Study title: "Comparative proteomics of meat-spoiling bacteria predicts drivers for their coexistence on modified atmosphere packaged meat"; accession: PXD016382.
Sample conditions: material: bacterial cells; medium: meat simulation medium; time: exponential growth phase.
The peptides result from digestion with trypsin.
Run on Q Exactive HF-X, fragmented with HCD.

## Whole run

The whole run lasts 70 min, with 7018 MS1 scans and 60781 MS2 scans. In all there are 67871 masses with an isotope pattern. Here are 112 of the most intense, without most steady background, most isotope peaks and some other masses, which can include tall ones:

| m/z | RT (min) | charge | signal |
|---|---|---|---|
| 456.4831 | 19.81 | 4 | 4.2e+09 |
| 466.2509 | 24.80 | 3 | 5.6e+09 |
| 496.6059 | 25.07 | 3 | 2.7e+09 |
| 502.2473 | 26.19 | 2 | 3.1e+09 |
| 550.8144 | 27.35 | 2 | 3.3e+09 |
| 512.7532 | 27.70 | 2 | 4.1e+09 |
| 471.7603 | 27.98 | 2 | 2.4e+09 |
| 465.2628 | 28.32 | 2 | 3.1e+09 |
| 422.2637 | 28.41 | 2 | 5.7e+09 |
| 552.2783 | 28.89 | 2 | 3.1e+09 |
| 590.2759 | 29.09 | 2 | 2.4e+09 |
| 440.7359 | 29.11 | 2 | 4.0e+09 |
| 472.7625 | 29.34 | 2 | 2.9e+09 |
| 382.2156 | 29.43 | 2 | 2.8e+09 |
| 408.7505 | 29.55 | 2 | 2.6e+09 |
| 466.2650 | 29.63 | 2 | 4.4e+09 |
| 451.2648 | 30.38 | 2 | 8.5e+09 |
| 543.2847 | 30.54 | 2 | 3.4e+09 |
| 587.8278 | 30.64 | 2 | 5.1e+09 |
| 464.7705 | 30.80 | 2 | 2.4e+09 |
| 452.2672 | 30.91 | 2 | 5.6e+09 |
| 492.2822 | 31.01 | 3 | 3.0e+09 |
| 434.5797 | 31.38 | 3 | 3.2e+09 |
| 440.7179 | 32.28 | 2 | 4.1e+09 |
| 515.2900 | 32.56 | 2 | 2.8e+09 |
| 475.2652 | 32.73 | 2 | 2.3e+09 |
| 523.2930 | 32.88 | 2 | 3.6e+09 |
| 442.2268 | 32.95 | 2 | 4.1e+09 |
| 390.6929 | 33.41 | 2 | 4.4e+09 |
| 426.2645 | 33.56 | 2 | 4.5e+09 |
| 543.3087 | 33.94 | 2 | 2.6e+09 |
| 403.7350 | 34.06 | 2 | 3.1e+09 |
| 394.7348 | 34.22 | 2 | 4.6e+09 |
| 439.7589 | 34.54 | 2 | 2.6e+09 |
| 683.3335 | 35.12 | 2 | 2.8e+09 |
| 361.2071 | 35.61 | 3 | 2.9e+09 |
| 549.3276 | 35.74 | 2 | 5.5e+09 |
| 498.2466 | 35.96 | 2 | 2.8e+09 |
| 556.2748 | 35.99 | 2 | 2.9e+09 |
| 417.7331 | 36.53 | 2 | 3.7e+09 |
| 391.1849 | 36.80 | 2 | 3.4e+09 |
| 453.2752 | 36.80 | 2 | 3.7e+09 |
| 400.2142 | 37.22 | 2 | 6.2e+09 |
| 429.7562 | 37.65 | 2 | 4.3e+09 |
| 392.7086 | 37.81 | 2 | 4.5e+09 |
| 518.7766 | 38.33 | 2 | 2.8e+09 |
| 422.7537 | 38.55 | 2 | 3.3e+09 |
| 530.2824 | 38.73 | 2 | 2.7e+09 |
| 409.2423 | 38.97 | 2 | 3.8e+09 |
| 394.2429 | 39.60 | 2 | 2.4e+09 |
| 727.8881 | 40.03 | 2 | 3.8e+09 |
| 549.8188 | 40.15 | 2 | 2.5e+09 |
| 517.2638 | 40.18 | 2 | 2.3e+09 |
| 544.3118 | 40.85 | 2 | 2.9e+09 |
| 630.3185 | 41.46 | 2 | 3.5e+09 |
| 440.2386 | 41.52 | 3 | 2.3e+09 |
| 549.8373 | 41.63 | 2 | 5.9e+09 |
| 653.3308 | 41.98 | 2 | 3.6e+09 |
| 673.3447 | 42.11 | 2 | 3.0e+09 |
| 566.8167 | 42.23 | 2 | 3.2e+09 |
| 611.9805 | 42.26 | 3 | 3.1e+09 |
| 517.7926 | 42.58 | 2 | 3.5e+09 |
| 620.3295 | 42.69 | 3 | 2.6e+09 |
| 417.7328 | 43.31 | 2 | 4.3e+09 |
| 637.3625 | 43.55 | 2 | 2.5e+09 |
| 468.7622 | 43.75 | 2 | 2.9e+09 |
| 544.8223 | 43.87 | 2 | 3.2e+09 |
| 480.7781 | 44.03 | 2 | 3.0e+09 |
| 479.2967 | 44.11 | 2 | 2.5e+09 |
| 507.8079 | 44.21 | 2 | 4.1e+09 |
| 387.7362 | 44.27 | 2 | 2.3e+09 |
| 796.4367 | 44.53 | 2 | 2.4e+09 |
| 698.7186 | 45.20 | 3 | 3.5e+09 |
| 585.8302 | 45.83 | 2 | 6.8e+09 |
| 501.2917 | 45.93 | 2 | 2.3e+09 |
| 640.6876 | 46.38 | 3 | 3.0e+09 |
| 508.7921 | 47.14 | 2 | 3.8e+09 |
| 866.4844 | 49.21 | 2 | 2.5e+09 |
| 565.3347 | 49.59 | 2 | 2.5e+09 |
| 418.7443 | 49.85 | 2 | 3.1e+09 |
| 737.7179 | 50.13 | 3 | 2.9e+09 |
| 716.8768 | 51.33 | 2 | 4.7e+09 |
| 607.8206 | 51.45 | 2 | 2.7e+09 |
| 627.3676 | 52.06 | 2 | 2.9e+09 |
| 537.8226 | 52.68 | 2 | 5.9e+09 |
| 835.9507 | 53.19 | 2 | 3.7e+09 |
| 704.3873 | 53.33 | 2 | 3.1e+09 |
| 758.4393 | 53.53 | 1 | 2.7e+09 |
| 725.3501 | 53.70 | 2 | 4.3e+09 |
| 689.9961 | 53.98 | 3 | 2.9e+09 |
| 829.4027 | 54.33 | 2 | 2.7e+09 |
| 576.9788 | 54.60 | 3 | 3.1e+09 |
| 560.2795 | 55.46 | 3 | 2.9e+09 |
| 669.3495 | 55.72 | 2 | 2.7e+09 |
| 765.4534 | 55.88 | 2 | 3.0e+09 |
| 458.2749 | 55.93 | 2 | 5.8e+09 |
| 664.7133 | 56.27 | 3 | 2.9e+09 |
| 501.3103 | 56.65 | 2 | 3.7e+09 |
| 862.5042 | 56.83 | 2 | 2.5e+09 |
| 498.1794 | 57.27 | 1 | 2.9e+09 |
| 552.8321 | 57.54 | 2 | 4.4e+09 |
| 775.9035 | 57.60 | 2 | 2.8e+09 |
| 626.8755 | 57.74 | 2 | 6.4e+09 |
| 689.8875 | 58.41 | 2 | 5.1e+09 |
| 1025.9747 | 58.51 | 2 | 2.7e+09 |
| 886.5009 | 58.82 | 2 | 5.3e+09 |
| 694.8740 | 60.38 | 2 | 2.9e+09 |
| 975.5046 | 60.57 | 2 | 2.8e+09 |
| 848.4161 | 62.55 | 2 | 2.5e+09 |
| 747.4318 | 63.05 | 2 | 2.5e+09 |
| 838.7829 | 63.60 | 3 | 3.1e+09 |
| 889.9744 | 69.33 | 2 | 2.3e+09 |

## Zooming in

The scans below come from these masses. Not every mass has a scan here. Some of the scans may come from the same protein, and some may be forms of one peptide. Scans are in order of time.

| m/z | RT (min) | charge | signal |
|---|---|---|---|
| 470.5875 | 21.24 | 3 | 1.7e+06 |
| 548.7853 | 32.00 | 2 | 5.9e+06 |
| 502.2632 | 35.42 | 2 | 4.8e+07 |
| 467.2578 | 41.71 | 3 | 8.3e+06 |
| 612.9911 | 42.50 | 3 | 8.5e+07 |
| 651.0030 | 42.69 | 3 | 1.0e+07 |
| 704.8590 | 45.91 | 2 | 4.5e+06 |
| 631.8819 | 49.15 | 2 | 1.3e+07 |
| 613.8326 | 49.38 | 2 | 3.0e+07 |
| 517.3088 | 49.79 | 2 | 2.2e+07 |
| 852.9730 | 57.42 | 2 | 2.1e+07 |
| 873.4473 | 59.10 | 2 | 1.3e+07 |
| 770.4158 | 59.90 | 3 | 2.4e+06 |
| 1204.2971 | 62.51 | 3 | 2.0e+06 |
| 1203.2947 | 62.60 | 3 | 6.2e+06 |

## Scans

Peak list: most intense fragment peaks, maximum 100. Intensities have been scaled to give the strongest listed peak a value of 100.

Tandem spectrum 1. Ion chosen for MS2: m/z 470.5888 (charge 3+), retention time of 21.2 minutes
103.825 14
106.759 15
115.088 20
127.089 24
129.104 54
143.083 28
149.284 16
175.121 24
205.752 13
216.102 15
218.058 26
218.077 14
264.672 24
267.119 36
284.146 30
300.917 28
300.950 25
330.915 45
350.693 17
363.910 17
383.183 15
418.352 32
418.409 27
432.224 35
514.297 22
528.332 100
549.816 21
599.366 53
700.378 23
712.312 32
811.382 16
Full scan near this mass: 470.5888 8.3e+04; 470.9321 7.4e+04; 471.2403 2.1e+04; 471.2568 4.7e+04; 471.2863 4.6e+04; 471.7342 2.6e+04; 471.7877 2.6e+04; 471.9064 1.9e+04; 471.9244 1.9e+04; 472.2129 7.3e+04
Annotation: none
Proposed sequence: unidentified

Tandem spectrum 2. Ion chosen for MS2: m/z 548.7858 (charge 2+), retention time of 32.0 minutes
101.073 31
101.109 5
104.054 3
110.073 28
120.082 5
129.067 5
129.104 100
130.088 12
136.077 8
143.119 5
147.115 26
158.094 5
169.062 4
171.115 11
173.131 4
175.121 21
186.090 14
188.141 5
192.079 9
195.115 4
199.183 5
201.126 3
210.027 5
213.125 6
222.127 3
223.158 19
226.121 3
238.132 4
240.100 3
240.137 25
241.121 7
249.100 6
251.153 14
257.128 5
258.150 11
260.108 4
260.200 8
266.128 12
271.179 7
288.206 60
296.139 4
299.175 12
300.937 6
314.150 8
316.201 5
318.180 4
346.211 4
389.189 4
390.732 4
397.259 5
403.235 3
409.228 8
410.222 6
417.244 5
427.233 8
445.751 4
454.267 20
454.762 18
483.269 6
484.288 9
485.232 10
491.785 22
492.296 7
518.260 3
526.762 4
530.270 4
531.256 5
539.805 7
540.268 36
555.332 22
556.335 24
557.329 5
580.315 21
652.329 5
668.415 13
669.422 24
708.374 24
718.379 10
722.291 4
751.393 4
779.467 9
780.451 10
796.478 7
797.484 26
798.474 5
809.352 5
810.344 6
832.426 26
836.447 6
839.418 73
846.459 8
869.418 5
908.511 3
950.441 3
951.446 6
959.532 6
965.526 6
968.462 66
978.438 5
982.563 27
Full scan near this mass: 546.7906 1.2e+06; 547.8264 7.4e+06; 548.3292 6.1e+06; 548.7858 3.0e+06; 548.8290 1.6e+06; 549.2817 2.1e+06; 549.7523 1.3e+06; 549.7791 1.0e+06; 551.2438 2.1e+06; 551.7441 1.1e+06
Annotation:
m/z 175.121: y(1)
m/z 288.206: y(2)
m/z 580.315: y(4)
m/z 708.374: y(5)
m/z 839.418: y(6)
m/z 968.462: y(7)
m/z 258.150: b(2)
m/z 389.189: b(3)
m/z 809.352: b(6)
m/z 158.094: y(1)-NH3
m/z 271.179: y(2)-NH3
m/z 240.137: b(2)-H2O
m/z 241.121: b(2)-NH3
m/z 101.109: a(1)
m/z 540.268: p-NH3^2
m/z 101.073: Imm-Q
m/z 104.054: Imm-M
m/z 136.077: Imm-Y
Proposed sequence: KEMQYELR
Confidence in the match: near certain
Further peaks fit a co-eluting peptide: IGQQIASHIK (2+, m/z 547.83): y(1) 147.115, b(2) 171.115, y(2) 260.200, b(3) 299.175, y(3) 397.259, b(4) 427.233, y(5) 555.332, y(6) 668.415, y(7) 796.478

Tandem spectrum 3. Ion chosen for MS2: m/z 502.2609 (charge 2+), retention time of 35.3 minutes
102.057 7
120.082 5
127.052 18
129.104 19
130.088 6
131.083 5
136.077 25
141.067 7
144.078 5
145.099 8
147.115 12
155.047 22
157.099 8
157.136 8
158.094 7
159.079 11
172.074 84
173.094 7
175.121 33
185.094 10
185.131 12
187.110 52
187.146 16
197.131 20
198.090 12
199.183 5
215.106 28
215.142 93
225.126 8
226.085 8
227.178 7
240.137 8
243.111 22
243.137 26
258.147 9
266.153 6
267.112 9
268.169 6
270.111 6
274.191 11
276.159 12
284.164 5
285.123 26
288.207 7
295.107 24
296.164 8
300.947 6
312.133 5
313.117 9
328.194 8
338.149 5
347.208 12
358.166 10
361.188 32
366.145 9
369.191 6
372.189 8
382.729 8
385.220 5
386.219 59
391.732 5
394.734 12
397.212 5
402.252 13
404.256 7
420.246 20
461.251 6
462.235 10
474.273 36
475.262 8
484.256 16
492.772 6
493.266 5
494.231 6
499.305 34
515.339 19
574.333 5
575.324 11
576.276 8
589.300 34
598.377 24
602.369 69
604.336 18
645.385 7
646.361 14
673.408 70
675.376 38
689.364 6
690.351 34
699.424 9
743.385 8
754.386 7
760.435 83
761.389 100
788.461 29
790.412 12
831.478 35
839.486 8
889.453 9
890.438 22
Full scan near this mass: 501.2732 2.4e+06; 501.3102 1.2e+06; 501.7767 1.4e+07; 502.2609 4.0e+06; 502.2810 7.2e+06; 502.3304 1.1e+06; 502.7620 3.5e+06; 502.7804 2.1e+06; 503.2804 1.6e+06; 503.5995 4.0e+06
Annotation:
m/z 175.121: y(1)
m/z 361.188: y(3)
m/z 474.273: y(4)
m/z 589.300: y(5)
m/z 690.351: y(6)
m/z 761.389: y(7)
m/z 243.137: b(2)
m/z 158.094: y(1)-NH3
m/z 743.385: y(7)-H2O
m/z 372.189: y(7)-H2O^2
m/z 225.126: b(2)-H2O
m/z 296.164: b(3)-H2O
m/z 397.212: b(4)-H2O
m/z 102.057: a(1)
m/z 215.142: a(2)
Proposed sequence: ELATDIGER
Confidence in the match: very likely
Further peaks fit a co-eluting peptide: GNASASLNLR (2+, m/z 501.78): b(2) 172.074, b(3) 243.111, y(2) 288.207, y(3) 402.252, y(4) 515.339, y(5) 602.369, y(6) 673.408, y(8) 831.478

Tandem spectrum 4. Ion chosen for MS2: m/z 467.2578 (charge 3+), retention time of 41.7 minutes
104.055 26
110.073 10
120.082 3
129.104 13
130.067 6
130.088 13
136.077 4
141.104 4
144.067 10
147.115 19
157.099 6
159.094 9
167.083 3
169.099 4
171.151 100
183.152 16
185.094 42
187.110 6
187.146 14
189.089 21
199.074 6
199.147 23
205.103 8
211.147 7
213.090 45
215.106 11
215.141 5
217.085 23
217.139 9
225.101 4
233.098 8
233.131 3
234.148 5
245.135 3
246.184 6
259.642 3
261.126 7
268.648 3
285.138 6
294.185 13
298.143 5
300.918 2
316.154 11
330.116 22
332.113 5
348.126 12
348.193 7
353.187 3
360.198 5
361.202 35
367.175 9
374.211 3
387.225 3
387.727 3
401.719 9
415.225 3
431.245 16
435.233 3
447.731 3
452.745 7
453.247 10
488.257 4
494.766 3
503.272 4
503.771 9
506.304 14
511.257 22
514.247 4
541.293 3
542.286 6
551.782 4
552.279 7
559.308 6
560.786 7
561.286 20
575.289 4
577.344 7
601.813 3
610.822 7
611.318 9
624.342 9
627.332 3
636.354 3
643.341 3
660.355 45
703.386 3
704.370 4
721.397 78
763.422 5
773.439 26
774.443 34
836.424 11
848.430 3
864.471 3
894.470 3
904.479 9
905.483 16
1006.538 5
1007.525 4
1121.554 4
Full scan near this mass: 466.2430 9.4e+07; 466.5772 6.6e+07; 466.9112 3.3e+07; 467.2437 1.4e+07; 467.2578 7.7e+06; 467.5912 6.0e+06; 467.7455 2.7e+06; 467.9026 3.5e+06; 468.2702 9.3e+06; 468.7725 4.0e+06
Annotation:
m/z 147.115: y(1)
m/z 246.184: y(2)
m/z 506.304: y(4)
m/z 577.344: y(5)
m/z 763.422: y(6)
m/z 864.471: y(7)
m/z 211.147: b(2)
m/z 268.648: b(5)^2
m/z 447.731: b(8)^2
m/z 627.332: b(11)^2
m/z 129.104: y(1)-H2O
m/z 130.088: y(1)-NH3
m/z 643.341: y(11)-NH3^2
m/z 259.642: b(5)-H2O^2
m/z 183.152: a(2)
m/z 110.073: Imm-H
m/z 136.077: Imm-Y
m/z 159.094: Imm-W
Proposed sequence: PLSHTTWAPYVK
Confidence in the match: very likely

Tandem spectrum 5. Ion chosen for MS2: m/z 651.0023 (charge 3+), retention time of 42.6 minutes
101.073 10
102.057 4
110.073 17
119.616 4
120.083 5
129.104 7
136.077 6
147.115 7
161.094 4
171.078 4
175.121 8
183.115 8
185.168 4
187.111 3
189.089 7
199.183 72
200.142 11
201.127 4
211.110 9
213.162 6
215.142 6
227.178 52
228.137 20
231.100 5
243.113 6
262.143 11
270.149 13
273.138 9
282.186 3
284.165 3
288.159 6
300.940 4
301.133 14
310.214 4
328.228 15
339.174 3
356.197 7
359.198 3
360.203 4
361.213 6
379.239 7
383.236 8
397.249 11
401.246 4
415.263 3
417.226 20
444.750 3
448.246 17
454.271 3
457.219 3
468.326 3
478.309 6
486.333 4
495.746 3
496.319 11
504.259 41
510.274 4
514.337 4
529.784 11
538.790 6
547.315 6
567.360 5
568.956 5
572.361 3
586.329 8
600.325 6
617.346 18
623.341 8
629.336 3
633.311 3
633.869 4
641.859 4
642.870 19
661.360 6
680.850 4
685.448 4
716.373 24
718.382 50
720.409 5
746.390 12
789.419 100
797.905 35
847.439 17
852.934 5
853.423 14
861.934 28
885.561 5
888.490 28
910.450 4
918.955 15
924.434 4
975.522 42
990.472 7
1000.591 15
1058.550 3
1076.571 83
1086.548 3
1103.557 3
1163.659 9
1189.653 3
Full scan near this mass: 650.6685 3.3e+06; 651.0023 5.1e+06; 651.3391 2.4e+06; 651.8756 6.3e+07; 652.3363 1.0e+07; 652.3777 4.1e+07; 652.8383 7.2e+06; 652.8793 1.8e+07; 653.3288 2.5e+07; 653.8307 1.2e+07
Annotation:
m/z 175.121: y(1)
m/z 360.203: y(3)
m/z 417.226: y(4)
m/z 504.259: y(5)
m/z 617.346: y(6)
m/z 746.390: y(7)
m/z 847.439: y(8)
m/z 623.341: y(11)^2
m/z 680.850: y(12)^2
m/z 716.373: y(13)^2
m/z 797.905: y(14)^2
m/z 861.934: y(15)^2
m/z 918.955: y(16)^2
m/z 228.137: b(2)
m/z 356.197: b(3)
m/z 990.472: b(8)
m/z 495.746: b(8)^2
m/z 1103.557: b(9)
m/z 852.934: y(15)-H2O^2
m/z 853.423: y(15)-NH3^2
m/z 910.450: y(16)-NH3^2
m/z 211.110: b(2)-NH3
m/z 339.174: b(3)-NH3
m/z 200.142: a(2)
m/z 243.113: int GGQ
m/z 101.073: Imm-Q
m/z 102.057: Imm-E
m/z 136.077: Imm-Y
Proposed sequence: LNQYADREITELSGGQR at M+1
Confidence in the match: near certain

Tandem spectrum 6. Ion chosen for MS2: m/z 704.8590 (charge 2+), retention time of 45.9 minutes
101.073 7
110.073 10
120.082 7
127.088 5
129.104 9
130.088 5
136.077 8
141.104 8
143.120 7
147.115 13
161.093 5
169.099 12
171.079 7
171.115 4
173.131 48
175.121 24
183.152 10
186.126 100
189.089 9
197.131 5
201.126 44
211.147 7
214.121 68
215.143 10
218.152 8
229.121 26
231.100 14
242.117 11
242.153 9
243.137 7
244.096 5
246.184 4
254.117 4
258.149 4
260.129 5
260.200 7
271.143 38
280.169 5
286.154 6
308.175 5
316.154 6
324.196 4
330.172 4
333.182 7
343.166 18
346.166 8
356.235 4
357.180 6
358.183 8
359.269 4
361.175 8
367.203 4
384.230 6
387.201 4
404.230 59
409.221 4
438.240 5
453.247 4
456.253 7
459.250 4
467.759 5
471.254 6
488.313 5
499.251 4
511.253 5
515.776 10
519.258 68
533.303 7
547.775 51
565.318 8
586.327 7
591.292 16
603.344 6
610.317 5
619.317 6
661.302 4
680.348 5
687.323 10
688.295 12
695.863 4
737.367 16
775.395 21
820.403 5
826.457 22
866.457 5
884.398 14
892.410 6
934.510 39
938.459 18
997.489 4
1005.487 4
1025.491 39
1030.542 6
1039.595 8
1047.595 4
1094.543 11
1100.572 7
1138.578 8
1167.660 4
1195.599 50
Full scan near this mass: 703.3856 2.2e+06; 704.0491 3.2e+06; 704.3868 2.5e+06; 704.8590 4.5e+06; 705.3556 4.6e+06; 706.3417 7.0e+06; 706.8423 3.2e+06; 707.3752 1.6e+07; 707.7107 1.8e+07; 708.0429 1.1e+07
Annotation:
m/z 147.115: y(1)
m/z 260.200: y(2)
m/z 359.269: y(3)
m/z 488.313: y(4)
m/z 603.344: y(5)
m/z 775.395: y(7)
m/z 938.459: y(8)
m/z 1025.491: y(9)
m/z 1138.578: y(10)
m/z 1195.599: y(11)
m/z 214.121: b(2)
m/z 271.143: b(3)
m/z 384.230: b(4)
m/z 129.104: y(1)-H2O
m/z 130.088: y(1)-NH3
m/z 254.117: b(3)-NH3
m/z 367.203: b(4)-NH3
m/z 453.247: b(5)-H2O
m/z 186.126: a(2)
m/z 356.235: a(4)
m/z 258.149: int GLS
m/z 136.077: Imm-Y
Proposed sequence: NVGLSYGDDEVLK
Confidence in the match: near certain
Further peaks fit a co-eluting peptide: TSATLPINVSYNK (2+, m/z 704.39): b(2) 189.089, b(3) 260.129, b(4) 361.175, y(8) 934.510, y(9) 1047.595

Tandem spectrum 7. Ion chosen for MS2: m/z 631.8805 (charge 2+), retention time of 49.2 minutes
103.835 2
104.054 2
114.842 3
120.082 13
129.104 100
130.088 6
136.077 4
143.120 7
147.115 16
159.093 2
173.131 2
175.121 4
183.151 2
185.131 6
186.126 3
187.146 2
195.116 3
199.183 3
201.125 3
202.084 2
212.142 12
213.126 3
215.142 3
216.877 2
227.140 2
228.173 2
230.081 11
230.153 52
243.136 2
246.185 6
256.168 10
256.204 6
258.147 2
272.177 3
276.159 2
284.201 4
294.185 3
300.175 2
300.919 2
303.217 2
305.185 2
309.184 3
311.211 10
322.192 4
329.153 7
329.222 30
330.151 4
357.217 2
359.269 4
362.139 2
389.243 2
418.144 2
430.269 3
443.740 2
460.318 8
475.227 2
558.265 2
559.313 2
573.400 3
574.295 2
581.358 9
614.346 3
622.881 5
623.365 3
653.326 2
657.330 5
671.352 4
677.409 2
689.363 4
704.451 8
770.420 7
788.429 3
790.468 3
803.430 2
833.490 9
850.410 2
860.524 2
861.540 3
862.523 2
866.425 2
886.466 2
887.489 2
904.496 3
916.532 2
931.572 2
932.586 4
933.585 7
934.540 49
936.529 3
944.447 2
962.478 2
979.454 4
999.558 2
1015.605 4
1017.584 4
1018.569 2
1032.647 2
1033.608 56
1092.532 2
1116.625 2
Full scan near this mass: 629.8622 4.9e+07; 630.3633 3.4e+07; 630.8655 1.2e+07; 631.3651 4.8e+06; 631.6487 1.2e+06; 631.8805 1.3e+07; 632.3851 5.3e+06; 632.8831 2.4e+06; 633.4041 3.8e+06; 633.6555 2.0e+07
Annotation:
m/z 147.115: y(1)
m/z 246.185: y(2)
m/z 359.269: y(3)
m/z 460.318: y(4)
m/z 573.400: y(5)
m/z 704.451: y(6)
m/z 833.490: y(7)
m/z 934.540: y(8)
m/z 1033.608: y(9)
m/z 581.358: y(10)^2
m/z 230.153: b(2)
m/z 329.222: b(3)
m/z 430.269: b(4)
m/z 559.313: b(5)
m/z 904.496: b(8)
m/z 1017.584: b(9)
m/z 129.104: y(1)-H2O
m/z 130.088: y(1)-NH3
m/z 228.173: y(2)-H2O
m/z 916.532: y(8)-H2O
m/z 1015.605: y(9)-H2O
m/z 212.142: b(2)-H2O
m/z 213.126: b(2)-NH3
m/z 311.211: b(3)-H2O
m/z 443.740: b(8)-H2O^2
m/z 999.558: b(9)-H2O
m/z 622.881: p-H2O^2
m/z 623.365: p-NH3^2
m/z 173.131: int VT-CO
m/z 187.146: int LT-CO
m/z 201.125: int VT
m/z 215.142: int LT
m/z 362.139: int TEM
m/z 475.227: int TEML
m/z 104.054: Imm-M
Proposed sequence: TKVTEMLTLVK
Confidence in the match: near certain

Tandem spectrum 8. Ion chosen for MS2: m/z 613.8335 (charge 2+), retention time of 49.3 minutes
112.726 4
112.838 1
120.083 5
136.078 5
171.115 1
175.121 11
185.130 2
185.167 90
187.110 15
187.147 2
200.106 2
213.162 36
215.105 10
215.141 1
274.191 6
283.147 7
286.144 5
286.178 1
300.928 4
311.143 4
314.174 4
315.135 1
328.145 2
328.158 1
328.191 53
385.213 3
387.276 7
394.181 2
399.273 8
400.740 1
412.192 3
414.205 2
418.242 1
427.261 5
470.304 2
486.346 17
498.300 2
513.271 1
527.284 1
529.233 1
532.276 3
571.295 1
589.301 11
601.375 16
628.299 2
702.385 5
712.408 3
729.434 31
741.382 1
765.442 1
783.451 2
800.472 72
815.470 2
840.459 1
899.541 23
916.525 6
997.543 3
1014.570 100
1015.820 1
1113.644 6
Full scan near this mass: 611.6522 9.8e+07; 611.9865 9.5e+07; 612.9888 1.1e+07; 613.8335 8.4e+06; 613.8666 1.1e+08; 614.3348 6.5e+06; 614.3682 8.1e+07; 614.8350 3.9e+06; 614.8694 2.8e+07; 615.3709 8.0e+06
Annotation:
m/z 532.276: y(6)
m/z 589.301: y(7)
m/z 702.385: y(8)
m/z 815.470: y(9)
m/z 916.525: y(10)
m/z 311.143: b(2)
m/z 412.192: b(3)
m/z 187.110: y(2)-NH3
m/z 571.295: y(7)-H2O
m/z 394.181: b(3)-H2O
m/z 283.147: a(2)
m/z 120.083: Imm-F
m/z 136.078: Imm-Y
Proposed sequence: FYTLLGPSGSGK
Confidence in the match: very likely
Further peaks fit a co-eluting peptide: LVDVAQDVIVR (2+, m/z 613.87): y(1) 175.121, b(2) 213.162, y(2) 274.191, b(3) 328.191, y(3) 387.276, b(4) 427.261, y(4) 486.346, b(5) 498.300, y(5) 601.375, y(6) 729.434, b(7) 741.382, y(7) 800.472, b(8) 840.459, y(8) 899.541, y(9) 1014.570, y(10) 1113.644

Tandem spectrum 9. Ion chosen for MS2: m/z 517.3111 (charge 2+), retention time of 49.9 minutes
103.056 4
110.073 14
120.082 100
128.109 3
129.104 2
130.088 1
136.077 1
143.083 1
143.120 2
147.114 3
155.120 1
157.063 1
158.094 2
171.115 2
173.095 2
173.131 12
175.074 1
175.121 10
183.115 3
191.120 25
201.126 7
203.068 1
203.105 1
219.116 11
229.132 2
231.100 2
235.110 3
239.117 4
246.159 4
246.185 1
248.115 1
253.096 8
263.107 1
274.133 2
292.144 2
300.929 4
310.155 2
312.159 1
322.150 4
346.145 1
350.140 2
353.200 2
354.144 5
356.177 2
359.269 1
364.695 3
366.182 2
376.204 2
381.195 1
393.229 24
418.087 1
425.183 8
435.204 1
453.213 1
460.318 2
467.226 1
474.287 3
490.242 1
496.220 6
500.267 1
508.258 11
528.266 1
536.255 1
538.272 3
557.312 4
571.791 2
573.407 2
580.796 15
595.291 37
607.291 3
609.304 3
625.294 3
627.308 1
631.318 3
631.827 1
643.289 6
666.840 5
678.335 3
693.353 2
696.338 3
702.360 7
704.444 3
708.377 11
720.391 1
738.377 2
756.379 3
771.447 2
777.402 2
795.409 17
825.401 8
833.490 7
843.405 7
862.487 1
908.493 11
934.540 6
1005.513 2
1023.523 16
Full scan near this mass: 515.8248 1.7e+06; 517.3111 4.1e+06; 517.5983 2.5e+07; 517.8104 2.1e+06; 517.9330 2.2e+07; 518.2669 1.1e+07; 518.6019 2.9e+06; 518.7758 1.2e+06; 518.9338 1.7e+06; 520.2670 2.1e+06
Against scan 7, this peptide measures about 229.14 Da lighter. Recurring here: scan 7's y(1), y(2), y(3), y(4), y(5), y(6), y(7) and y(8). Shifted by that mass: scan 7's b(4) to 201.126 (b(2) here).
Annotation:
m/z 147.114: y(1)
m/z 246.185: y(2)
m/z 359.269: y(3)
m/z 460.318: y(4)
m/z 573.407: y(5)
m/z 704.444: y(6)
m/z 833.490: y(7)
m/z 934.540: y(8)
m/z 201.126: b(2)
m/z 129.104: y(1)-H2O
m/z 130.088: y(1)-NH3
m/z 183.115: b(2)-H2O
m/z 312.159: b(3)-H2O
m/z 173.131: a(2)
Proposed sequence: VTEMLTLVK
Confidence in the match: very likely

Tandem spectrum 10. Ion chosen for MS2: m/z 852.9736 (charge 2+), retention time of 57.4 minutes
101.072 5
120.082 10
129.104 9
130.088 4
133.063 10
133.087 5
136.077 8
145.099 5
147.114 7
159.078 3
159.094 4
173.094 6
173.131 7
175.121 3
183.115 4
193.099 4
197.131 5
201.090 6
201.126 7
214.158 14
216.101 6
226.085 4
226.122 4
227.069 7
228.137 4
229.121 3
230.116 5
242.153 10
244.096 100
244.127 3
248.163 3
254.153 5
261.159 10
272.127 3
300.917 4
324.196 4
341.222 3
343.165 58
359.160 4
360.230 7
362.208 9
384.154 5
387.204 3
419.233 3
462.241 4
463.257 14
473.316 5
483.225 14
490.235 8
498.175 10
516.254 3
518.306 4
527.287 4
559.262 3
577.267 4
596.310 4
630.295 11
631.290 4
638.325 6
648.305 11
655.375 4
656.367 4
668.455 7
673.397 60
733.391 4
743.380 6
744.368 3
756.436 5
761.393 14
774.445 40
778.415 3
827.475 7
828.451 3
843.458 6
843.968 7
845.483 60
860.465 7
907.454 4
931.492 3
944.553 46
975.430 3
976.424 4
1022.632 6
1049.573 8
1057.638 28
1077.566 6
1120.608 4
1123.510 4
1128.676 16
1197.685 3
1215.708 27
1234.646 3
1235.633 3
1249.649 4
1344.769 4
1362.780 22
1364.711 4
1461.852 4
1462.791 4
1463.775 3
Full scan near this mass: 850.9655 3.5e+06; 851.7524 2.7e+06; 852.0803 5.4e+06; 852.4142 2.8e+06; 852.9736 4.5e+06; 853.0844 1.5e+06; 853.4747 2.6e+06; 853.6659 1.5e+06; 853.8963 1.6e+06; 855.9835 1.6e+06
Annotation:
m/z 147.114: y(1)
m/z 248.163: y(2)
m/z 362.208: y(3)
m/z 463.257: y(4)
m/z 673.397: y(6)
m/z 774.445: y(7)
m/z 845.483: y(8)
m/z 944.553: y(9)
m/z 1057.638: y(10)
m/z 1128.676: y(11)
m/z 1215.708: y(12)
m/z 1362.780: y(13)
m/z 1461.852: y(14)
m/z 244.096: b(2)
m/z 343.165: b(3)
m/z 490.235: b(4)
m/z 577.267: b(5)
m/z 648.305: b(6)
m/z 761.393: b(7)
m/z 860.465: b(8)
m/z 931.492: b(9)
m/z 129.104: y(1)-H2O
m/z 130.088: y(1)-NH3
m/z 656.367: y(6)-NH3
m/z 756.436: y(7)-H2O
m/z 827.475: y(8)-H2O
m/z 828.451: y(8)-NH3
m/z 1344.769: y(13)-H2O
m/z 226.085: b(2)-H2O
m/z 227.069: b(2)-NH3
m/z 559.262: b(5)-H2O
m/z 630.295: b(6)-H2O
m/z 743.380: b(7)-H2O
m/z 744.368: b(7)-NH3
m/z 216.101: a(2)
m/z 462.241: a(4)
m/z 843.968: p-H2O^2
m/z 145.099: int AT-CO
m/z 159.078: int SA
m/z 173.094: int AT
m/z 228.137: int QV
m/z 419.233: int FSAL
m/z 527.287: int PLTNT
m/z 101.072: Imm-Q
m/z 120.082: Imm-F
Proposed sequence: DQVFSALVATPLTNTK
Confidence in the match: near certain

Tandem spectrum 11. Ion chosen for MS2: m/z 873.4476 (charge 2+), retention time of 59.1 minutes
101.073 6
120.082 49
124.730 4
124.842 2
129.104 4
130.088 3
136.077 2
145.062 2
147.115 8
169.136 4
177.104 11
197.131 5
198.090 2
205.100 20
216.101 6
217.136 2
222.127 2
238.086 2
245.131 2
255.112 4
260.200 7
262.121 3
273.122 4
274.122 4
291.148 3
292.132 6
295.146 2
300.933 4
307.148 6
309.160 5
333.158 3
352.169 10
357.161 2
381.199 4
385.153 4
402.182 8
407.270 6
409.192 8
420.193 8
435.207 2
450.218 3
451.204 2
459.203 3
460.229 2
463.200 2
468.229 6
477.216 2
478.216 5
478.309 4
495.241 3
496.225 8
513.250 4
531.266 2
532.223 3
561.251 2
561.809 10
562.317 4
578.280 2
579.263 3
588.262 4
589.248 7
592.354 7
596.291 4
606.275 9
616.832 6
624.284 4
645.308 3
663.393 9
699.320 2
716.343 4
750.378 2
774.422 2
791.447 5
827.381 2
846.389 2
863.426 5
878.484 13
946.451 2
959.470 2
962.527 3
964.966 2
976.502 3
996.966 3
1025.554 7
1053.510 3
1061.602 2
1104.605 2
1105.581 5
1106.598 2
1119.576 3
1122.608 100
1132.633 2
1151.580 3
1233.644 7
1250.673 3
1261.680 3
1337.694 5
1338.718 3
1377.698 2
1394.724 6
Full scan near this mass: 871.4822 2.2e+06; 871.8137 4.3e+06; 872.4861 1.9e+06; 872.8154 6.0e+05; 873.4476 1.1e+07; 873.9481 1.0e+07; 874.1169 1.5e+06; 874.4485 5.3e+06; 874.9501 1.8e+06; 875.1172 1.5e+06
Annotation:
m/z 147.115: y(1)
m/z 260.200: y(2)
m/z 407.270: y(3)
m/z 478.309: y(4)
m/z 592.354: y(5)
m/z 663.393: y(6)
m/z 791.447: y(7)
m/z 878.484: y(8)
m/z 1025.554: y(9)
m/z 1122.608: y(10)
m/z 561.809: y(10)^2
m/z 1250.673: y(11)
m/z 1337.694: y(12)
m/z 1394.724: y(13)
m/z 205.100: b(2)
m/z 352.169: b(3)
m/z 409.192: b(4)
m/z 496.225: b(5)
m/z 624.284: b(6)
m/z 129.104: y(1)-H2O
m/z 130.088: y(1)-NH3
m/z 774.422: y(7)-NH3
m/z 1104.605: y(10)-H2O
m/z 1105.581: y(10)-NH3
m/z 1233.644: y(11)-NH3
m/z 616.832: y(11)-H2O^2
m/z 1377.698: y(13)-NH3
m/z 478.216: b(5)-H2O
m/z 606.275: b(6)-H2O
m/z 177.104: a(2)
m/z 381.199: a(4)
m/z 468.229: a(5)
m/z 596.291: a(6)
m/z 145.062: int GS
m/z 198.090: int SQ-H2O
m/z 216.101: int SQ
m/z 217.136: int PF-CO
m/z 245.131: int PF
m/z 255.112: int GSQ-H2O
m/z 273.122: int GSQ
m/z 274.122: int FGS-H2O
m/z 292.132: int FGS
m/z 295.146: int FF
m/z 333.158: int NAF
m/z 420.193: int FGSQ
m/z 531.266: int PFSQA
m/z 645.308: int PFSQAN
m/z 101.073: Imm-Q
m/z 120.082: Imm-F
Proposed sequence: GFFGSQPFSQANAFLK
Confidence in the match: near certain
Further peaks fit a co-eluting peptide: IGDSIEAVVISNVTSDK (2+, m/z 873.97): y(7) 750.378, y(9) 962.527, y(10) 1061.602, y(11) 1132.633, y(12) 1261.680

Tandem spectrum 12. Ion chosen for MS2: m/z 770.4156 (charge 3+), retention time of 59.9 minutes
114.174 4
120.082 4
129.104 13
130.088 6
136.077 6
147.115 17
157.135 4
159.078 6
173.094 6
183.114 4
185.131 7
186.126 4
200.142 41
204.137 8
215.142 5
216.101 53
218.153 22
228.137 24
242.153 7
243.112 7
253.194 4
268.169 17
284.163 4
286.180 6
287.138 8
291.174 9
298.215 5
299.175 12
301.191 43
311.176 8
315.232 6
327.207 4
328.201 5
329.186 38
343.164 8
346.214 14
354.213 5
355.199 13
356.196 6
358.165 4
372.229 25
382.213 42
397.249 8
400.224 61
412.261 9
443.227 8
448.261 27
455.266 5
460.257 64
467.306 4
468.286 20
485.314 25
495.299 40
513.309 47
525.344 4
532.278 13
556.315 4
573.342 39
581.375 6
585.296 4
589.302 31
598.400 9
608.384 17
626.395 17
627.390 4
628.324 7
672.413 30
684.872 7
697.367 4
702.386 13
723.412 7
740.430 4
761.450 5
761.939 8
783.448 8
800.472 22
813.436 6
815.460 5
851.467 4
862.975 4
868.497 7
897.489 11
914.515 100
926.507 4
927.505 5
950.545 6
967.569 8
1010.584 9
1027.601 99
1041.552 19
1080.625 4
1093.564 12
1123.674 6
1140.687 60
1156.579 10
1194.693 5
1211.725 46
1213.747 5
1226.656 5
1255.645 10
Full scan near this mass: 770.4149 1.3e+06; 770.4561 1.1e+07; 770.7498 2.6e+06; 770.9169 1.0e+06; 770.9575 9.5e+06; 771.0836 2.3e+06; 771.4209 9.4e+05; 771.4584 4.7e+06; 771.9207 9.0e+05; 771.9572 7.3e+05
Compared with scan 8, this peptide measures about 1082.57 Da heavier. Shared peaks include that scan's y(6), y(7) and y(8).
Annotation:
m/z 147.115: y(1)
m/z 204.137: y(2)
m/z 532.278: y(6)
m/z 589.302: y(7)
m/z 702.386: y(8)
m/z 1226.656: y(12)
m/z 862.975: y(17)^2
m/z 927.505: y(18)^2
m/z 1041.552: y(20)^2
m/z 228.137: b(2)
m/z 343.164: b(3)
m/z 585.296: b(5)
m/z 697.367: b(12)^2
m/z 129.104: y(1)-H2O
m/z 130.088: y(1)-NH3
m/z 186.126: y(2)-H2O
m/z 200.142: a(2)
m/z 120.082: Imm-F
m/z 136.077: Imm-Y
Proposed sequence: NIDLELEAGKFYTLLGPSGSGK
Confidence in the match: very likely

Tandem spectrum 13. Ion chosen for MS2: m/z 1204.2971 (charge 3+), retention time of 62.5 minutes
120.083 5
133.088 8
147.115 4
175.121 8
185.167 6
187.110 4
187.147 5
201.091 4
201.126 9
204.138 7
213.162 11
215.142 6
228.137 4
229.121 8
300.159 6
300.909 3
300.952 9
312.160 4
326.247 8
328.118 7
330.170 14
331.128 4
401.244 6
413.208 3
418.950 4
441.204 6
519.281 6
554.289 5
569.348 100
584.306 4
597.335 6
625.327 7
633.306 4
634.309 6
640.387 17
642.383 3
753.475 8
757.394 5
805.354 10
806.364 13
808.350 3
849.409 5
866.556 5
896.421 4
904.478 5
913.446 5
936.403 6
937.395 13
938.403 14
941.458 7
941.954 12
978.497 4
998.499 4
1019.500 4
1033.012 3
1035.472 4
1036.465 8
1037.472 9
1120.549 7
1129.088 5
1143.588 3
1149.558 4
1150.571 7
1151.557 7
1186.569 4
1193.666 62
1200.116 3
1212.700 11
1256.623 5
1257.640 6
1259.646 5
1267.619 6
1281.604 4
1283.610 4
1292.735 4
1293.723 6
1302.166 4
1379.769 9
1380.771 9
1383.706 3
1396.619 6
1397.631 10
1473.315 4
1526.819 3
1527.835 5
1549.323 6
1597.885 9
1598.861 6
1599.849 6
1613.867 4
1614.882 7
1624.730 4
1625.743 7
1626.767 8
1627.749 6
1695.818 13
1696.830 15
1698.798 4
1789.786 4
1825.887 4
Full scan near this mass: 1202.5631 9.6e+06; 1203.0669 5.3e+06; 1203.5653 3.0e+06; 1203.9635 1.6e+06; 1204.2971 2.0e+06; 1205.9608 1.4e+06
Annotation:
m/z 175.121: y(1)
m/z 569.348: y(5)
m/z 640.387: y(6)
m/z 753.475: y(7)
m/z 866.556: y(8)
m/z 1193.666: y(11)
m/z 597.335: y(11)^2
m/z 1292.735: y(12)
m/z 1379.769: y(13)
m/z 1526.819: y(14)
m/z 1613.867: y(15)
m/z 213.162: b(2)
m/z 326.247: b(3)
m/z 642.383: b(6)
m/z 757.394: b(7)
m/z 1283.610: b(11)
m/z 1696.830: b(15)
m/z 941.458: b(17)^2
m/z 1256.623: b(23)^2
m/z 228.137: y(4)-NH3^2
m/z 633.306: b(11)-H2O^2
m/z 1033.012: b(19)-NH3^2
m/z 1149.558: b(21)-H2O^2
m/z 185.167: a(2)
m/z 187.110: int SV
m/z 201.126: int LS
m/z 229.121: int EV
m/z 312.160: int VPD
m/z 328.118: int PDD
m/z 441.204: int PDDI
m/z 554.289: int PDDIL
m/z 625.327: int PDDILA
m/z 120.083: Imm-F
m/z 941.954: b(17)^2 13C
m/z 1380.771: y(13) 13C
m/z 1527.835: y(14) 13C
m/z 1614.882: y(15) 13C
Proposed sequence: VIIMGQDPYHEVDQAQGLSFSVPDDILAPPSLR at M+3
Confidence in the match: likely
Could also be: VIIMGQDPYHEVDQ(+0.98)AQGLSFSVPDDILAPPSLR at M+2 - long shot
A deamidated peptide is hard to tell from a heavier isotope of the unmodified one.

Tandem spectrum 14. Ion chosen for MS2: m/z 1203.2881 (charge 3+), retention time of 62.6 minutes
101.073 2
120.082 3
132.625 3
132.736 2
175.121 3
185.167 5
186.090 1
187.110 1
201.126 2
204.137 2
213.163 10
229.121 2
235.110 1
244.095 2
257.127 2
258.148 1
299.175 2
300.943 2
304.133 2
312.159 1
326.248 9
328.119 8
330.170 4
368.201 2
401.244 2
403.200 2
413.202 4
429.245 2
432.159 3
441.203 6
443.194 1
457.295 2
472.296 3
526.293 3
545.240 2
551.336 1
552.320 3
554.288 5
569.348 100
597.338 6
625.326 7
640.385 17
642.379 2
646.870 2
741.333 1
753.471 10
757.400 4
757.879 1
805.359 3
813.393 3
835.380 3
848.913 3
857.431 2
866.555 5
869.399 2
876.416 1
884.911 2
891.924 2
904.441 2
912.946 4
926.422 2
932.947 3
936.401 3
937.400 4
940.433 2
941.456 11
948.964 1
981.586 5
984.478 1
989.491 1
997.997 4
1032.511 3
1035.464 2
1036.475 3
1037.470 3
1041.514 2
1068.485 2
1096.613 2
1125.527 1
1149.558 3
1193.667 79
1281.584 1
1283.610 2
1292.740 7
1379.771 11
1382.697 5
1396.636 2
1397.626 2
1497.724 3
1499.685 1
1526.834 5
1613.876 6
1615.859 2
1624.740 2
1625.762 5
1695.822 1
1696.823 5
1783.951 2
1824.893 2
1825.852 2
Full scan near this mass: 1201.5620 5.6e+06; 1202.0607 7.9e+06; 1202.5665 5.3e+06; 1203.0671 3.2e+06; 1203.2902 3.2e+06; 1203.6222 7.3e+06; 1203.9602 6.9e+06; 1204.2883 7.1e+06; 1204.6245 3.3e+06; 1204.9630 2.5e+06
Annotation:
m/z 175.121: y(1)
m/z 472.296: y(4)
m/z 569.348: y(5)
m/z 640.385: y(6)
m/z 753.471: y(7)
m/z 866.555: y(8)
m/z 981.586: y(9)
m/z 1096.613: y(10)
m/z 1193.667: y(11)
m/z 597.338: y(11)^2
m/z 1292.740: y(12)
m/z 646.870: y(12)^2
m/z 1379.771: y(13)
m/z 1526.834: y(14)
m/z 1613.876: y(15)
m/z 213.163: b(2)
m/z 326.248: b(3)
m/z 642.379: b(6)
m/z 757.400: b(7)
m/z 1382.697: b(12)
m/z 1497.724: b(13)
m/z 813.393: b(14)^2
m/z 1696.823: b(15)
m/z 848.913: b(15)^2
m/z 1824.893: b(16)
m/z 912.946: b(16)^2
m/z 941.456: b(17)^2
m/z 997.997: b(18)^2
m/z 1041.514: b(19)^2
m/z 551.336: y(5)-H2O
m/z 552.320: y(5)-NH3
m/z 932.947: b(17)-NH3^2
m/z 989.491: b(18)-NH3^2
m/z 1032.511: b(19)-H2O^2
m/z 1149.558: b(21)-H2O^2
m/z 185.167: a(2)
m/z 186.090: int GQ
m/z 187.110: int SV
m/z 201.126: int LS
m/z 229.121: int EV
m/z 235.110: int SF
m/z 244.095: int QD
m/z 257.127: int AQG
m/z 258.148: int GLS
m/z 299.175: int QGL
m/z 312.159: int VPD
m/z 328.119: int PDD
m/z 432.159: int MGQD
m/z 441.203: int PDDI
m/z 443.194: int DQAQ
m/z 554.288: int PDDIL
m/z 625.326: int PDDILA
m/z 741.333: int PYHEVD
m/z 101.073: Imm-Q
m/z 120.082: Imm-F
Proposed sequence: VIIMGQDPYHEVDQAQGLSFSVPDDILAPPSLR
Confidence in the match: near certain

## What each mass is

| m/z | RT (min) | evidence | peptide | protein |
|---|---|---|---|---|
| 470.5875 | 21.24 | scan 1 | unassigned | - |
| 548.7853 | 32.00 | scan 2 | KEMQYELR | ABC-type quaternary amine transporter (A0AB35G0B2) |
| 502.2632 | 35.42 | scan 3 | ELATDIGER | ung |
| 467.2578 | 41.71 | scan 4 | PLSHTTWAPYVK | a variant or close relative of ung |
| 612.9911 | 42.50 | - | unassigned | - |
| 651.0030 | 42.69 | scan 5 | LNQYADREITELSGGQR at M+1 | ABC-type quaternary amine transporter (A0AB35G0B2) |
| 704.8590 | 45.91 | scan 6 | NVGLSYGDDEVLK | ABC-type quaternary amine transporter (A0AB35G0B2) |
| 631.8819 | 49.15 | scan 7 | TKVTEMLTLVK | ABC-type quaternary amine transporter (A0AB35G0B2) |
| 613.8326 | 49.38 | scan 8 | FYTLLGPSGSGK | ABC-type quaternary amine transporter (A0AB35G0B2) |
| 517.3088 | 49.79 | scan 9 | VTEMLTLVK | ABC-type quaternary amine transporter (A0AB35G0B2) |
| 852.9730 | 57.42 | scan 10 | DQVFSALVATPLTNTK | ung |
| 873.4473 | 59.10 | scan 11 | GFFGSQPFSQANAFLK | ung |
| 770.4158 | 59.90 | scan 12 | NIDLELEAGKFYTLLGPSGSGK | ABC-type quaternary amine transporter (A0AB35G0B2) |
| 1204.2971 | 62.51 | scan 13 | VIIMGQDPYHEVDQAQGLSFSVPDDILAPPSLR at M+3 (uncertain) | ung |
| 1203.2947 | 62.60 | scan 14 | VIIMGQDPYHEVDQAQGLSFSVPDDILAPPSLR | ung |

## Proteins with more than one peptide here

- Scans 2, 5, 6, 7, 8, 9 and 12: 7 peptides of ABC-type quaternary amine transporter (KII88_06625, A0AB35G0B2). These scans cover residues 13-47, 117-144 and 175-182 of its 370 residues.
- Scans 3, 4, 10, 11, 13 and 14: 5 peptides of Uracil-DNA glycosylase (ung, A0AB35FYL4) or of its close relatives.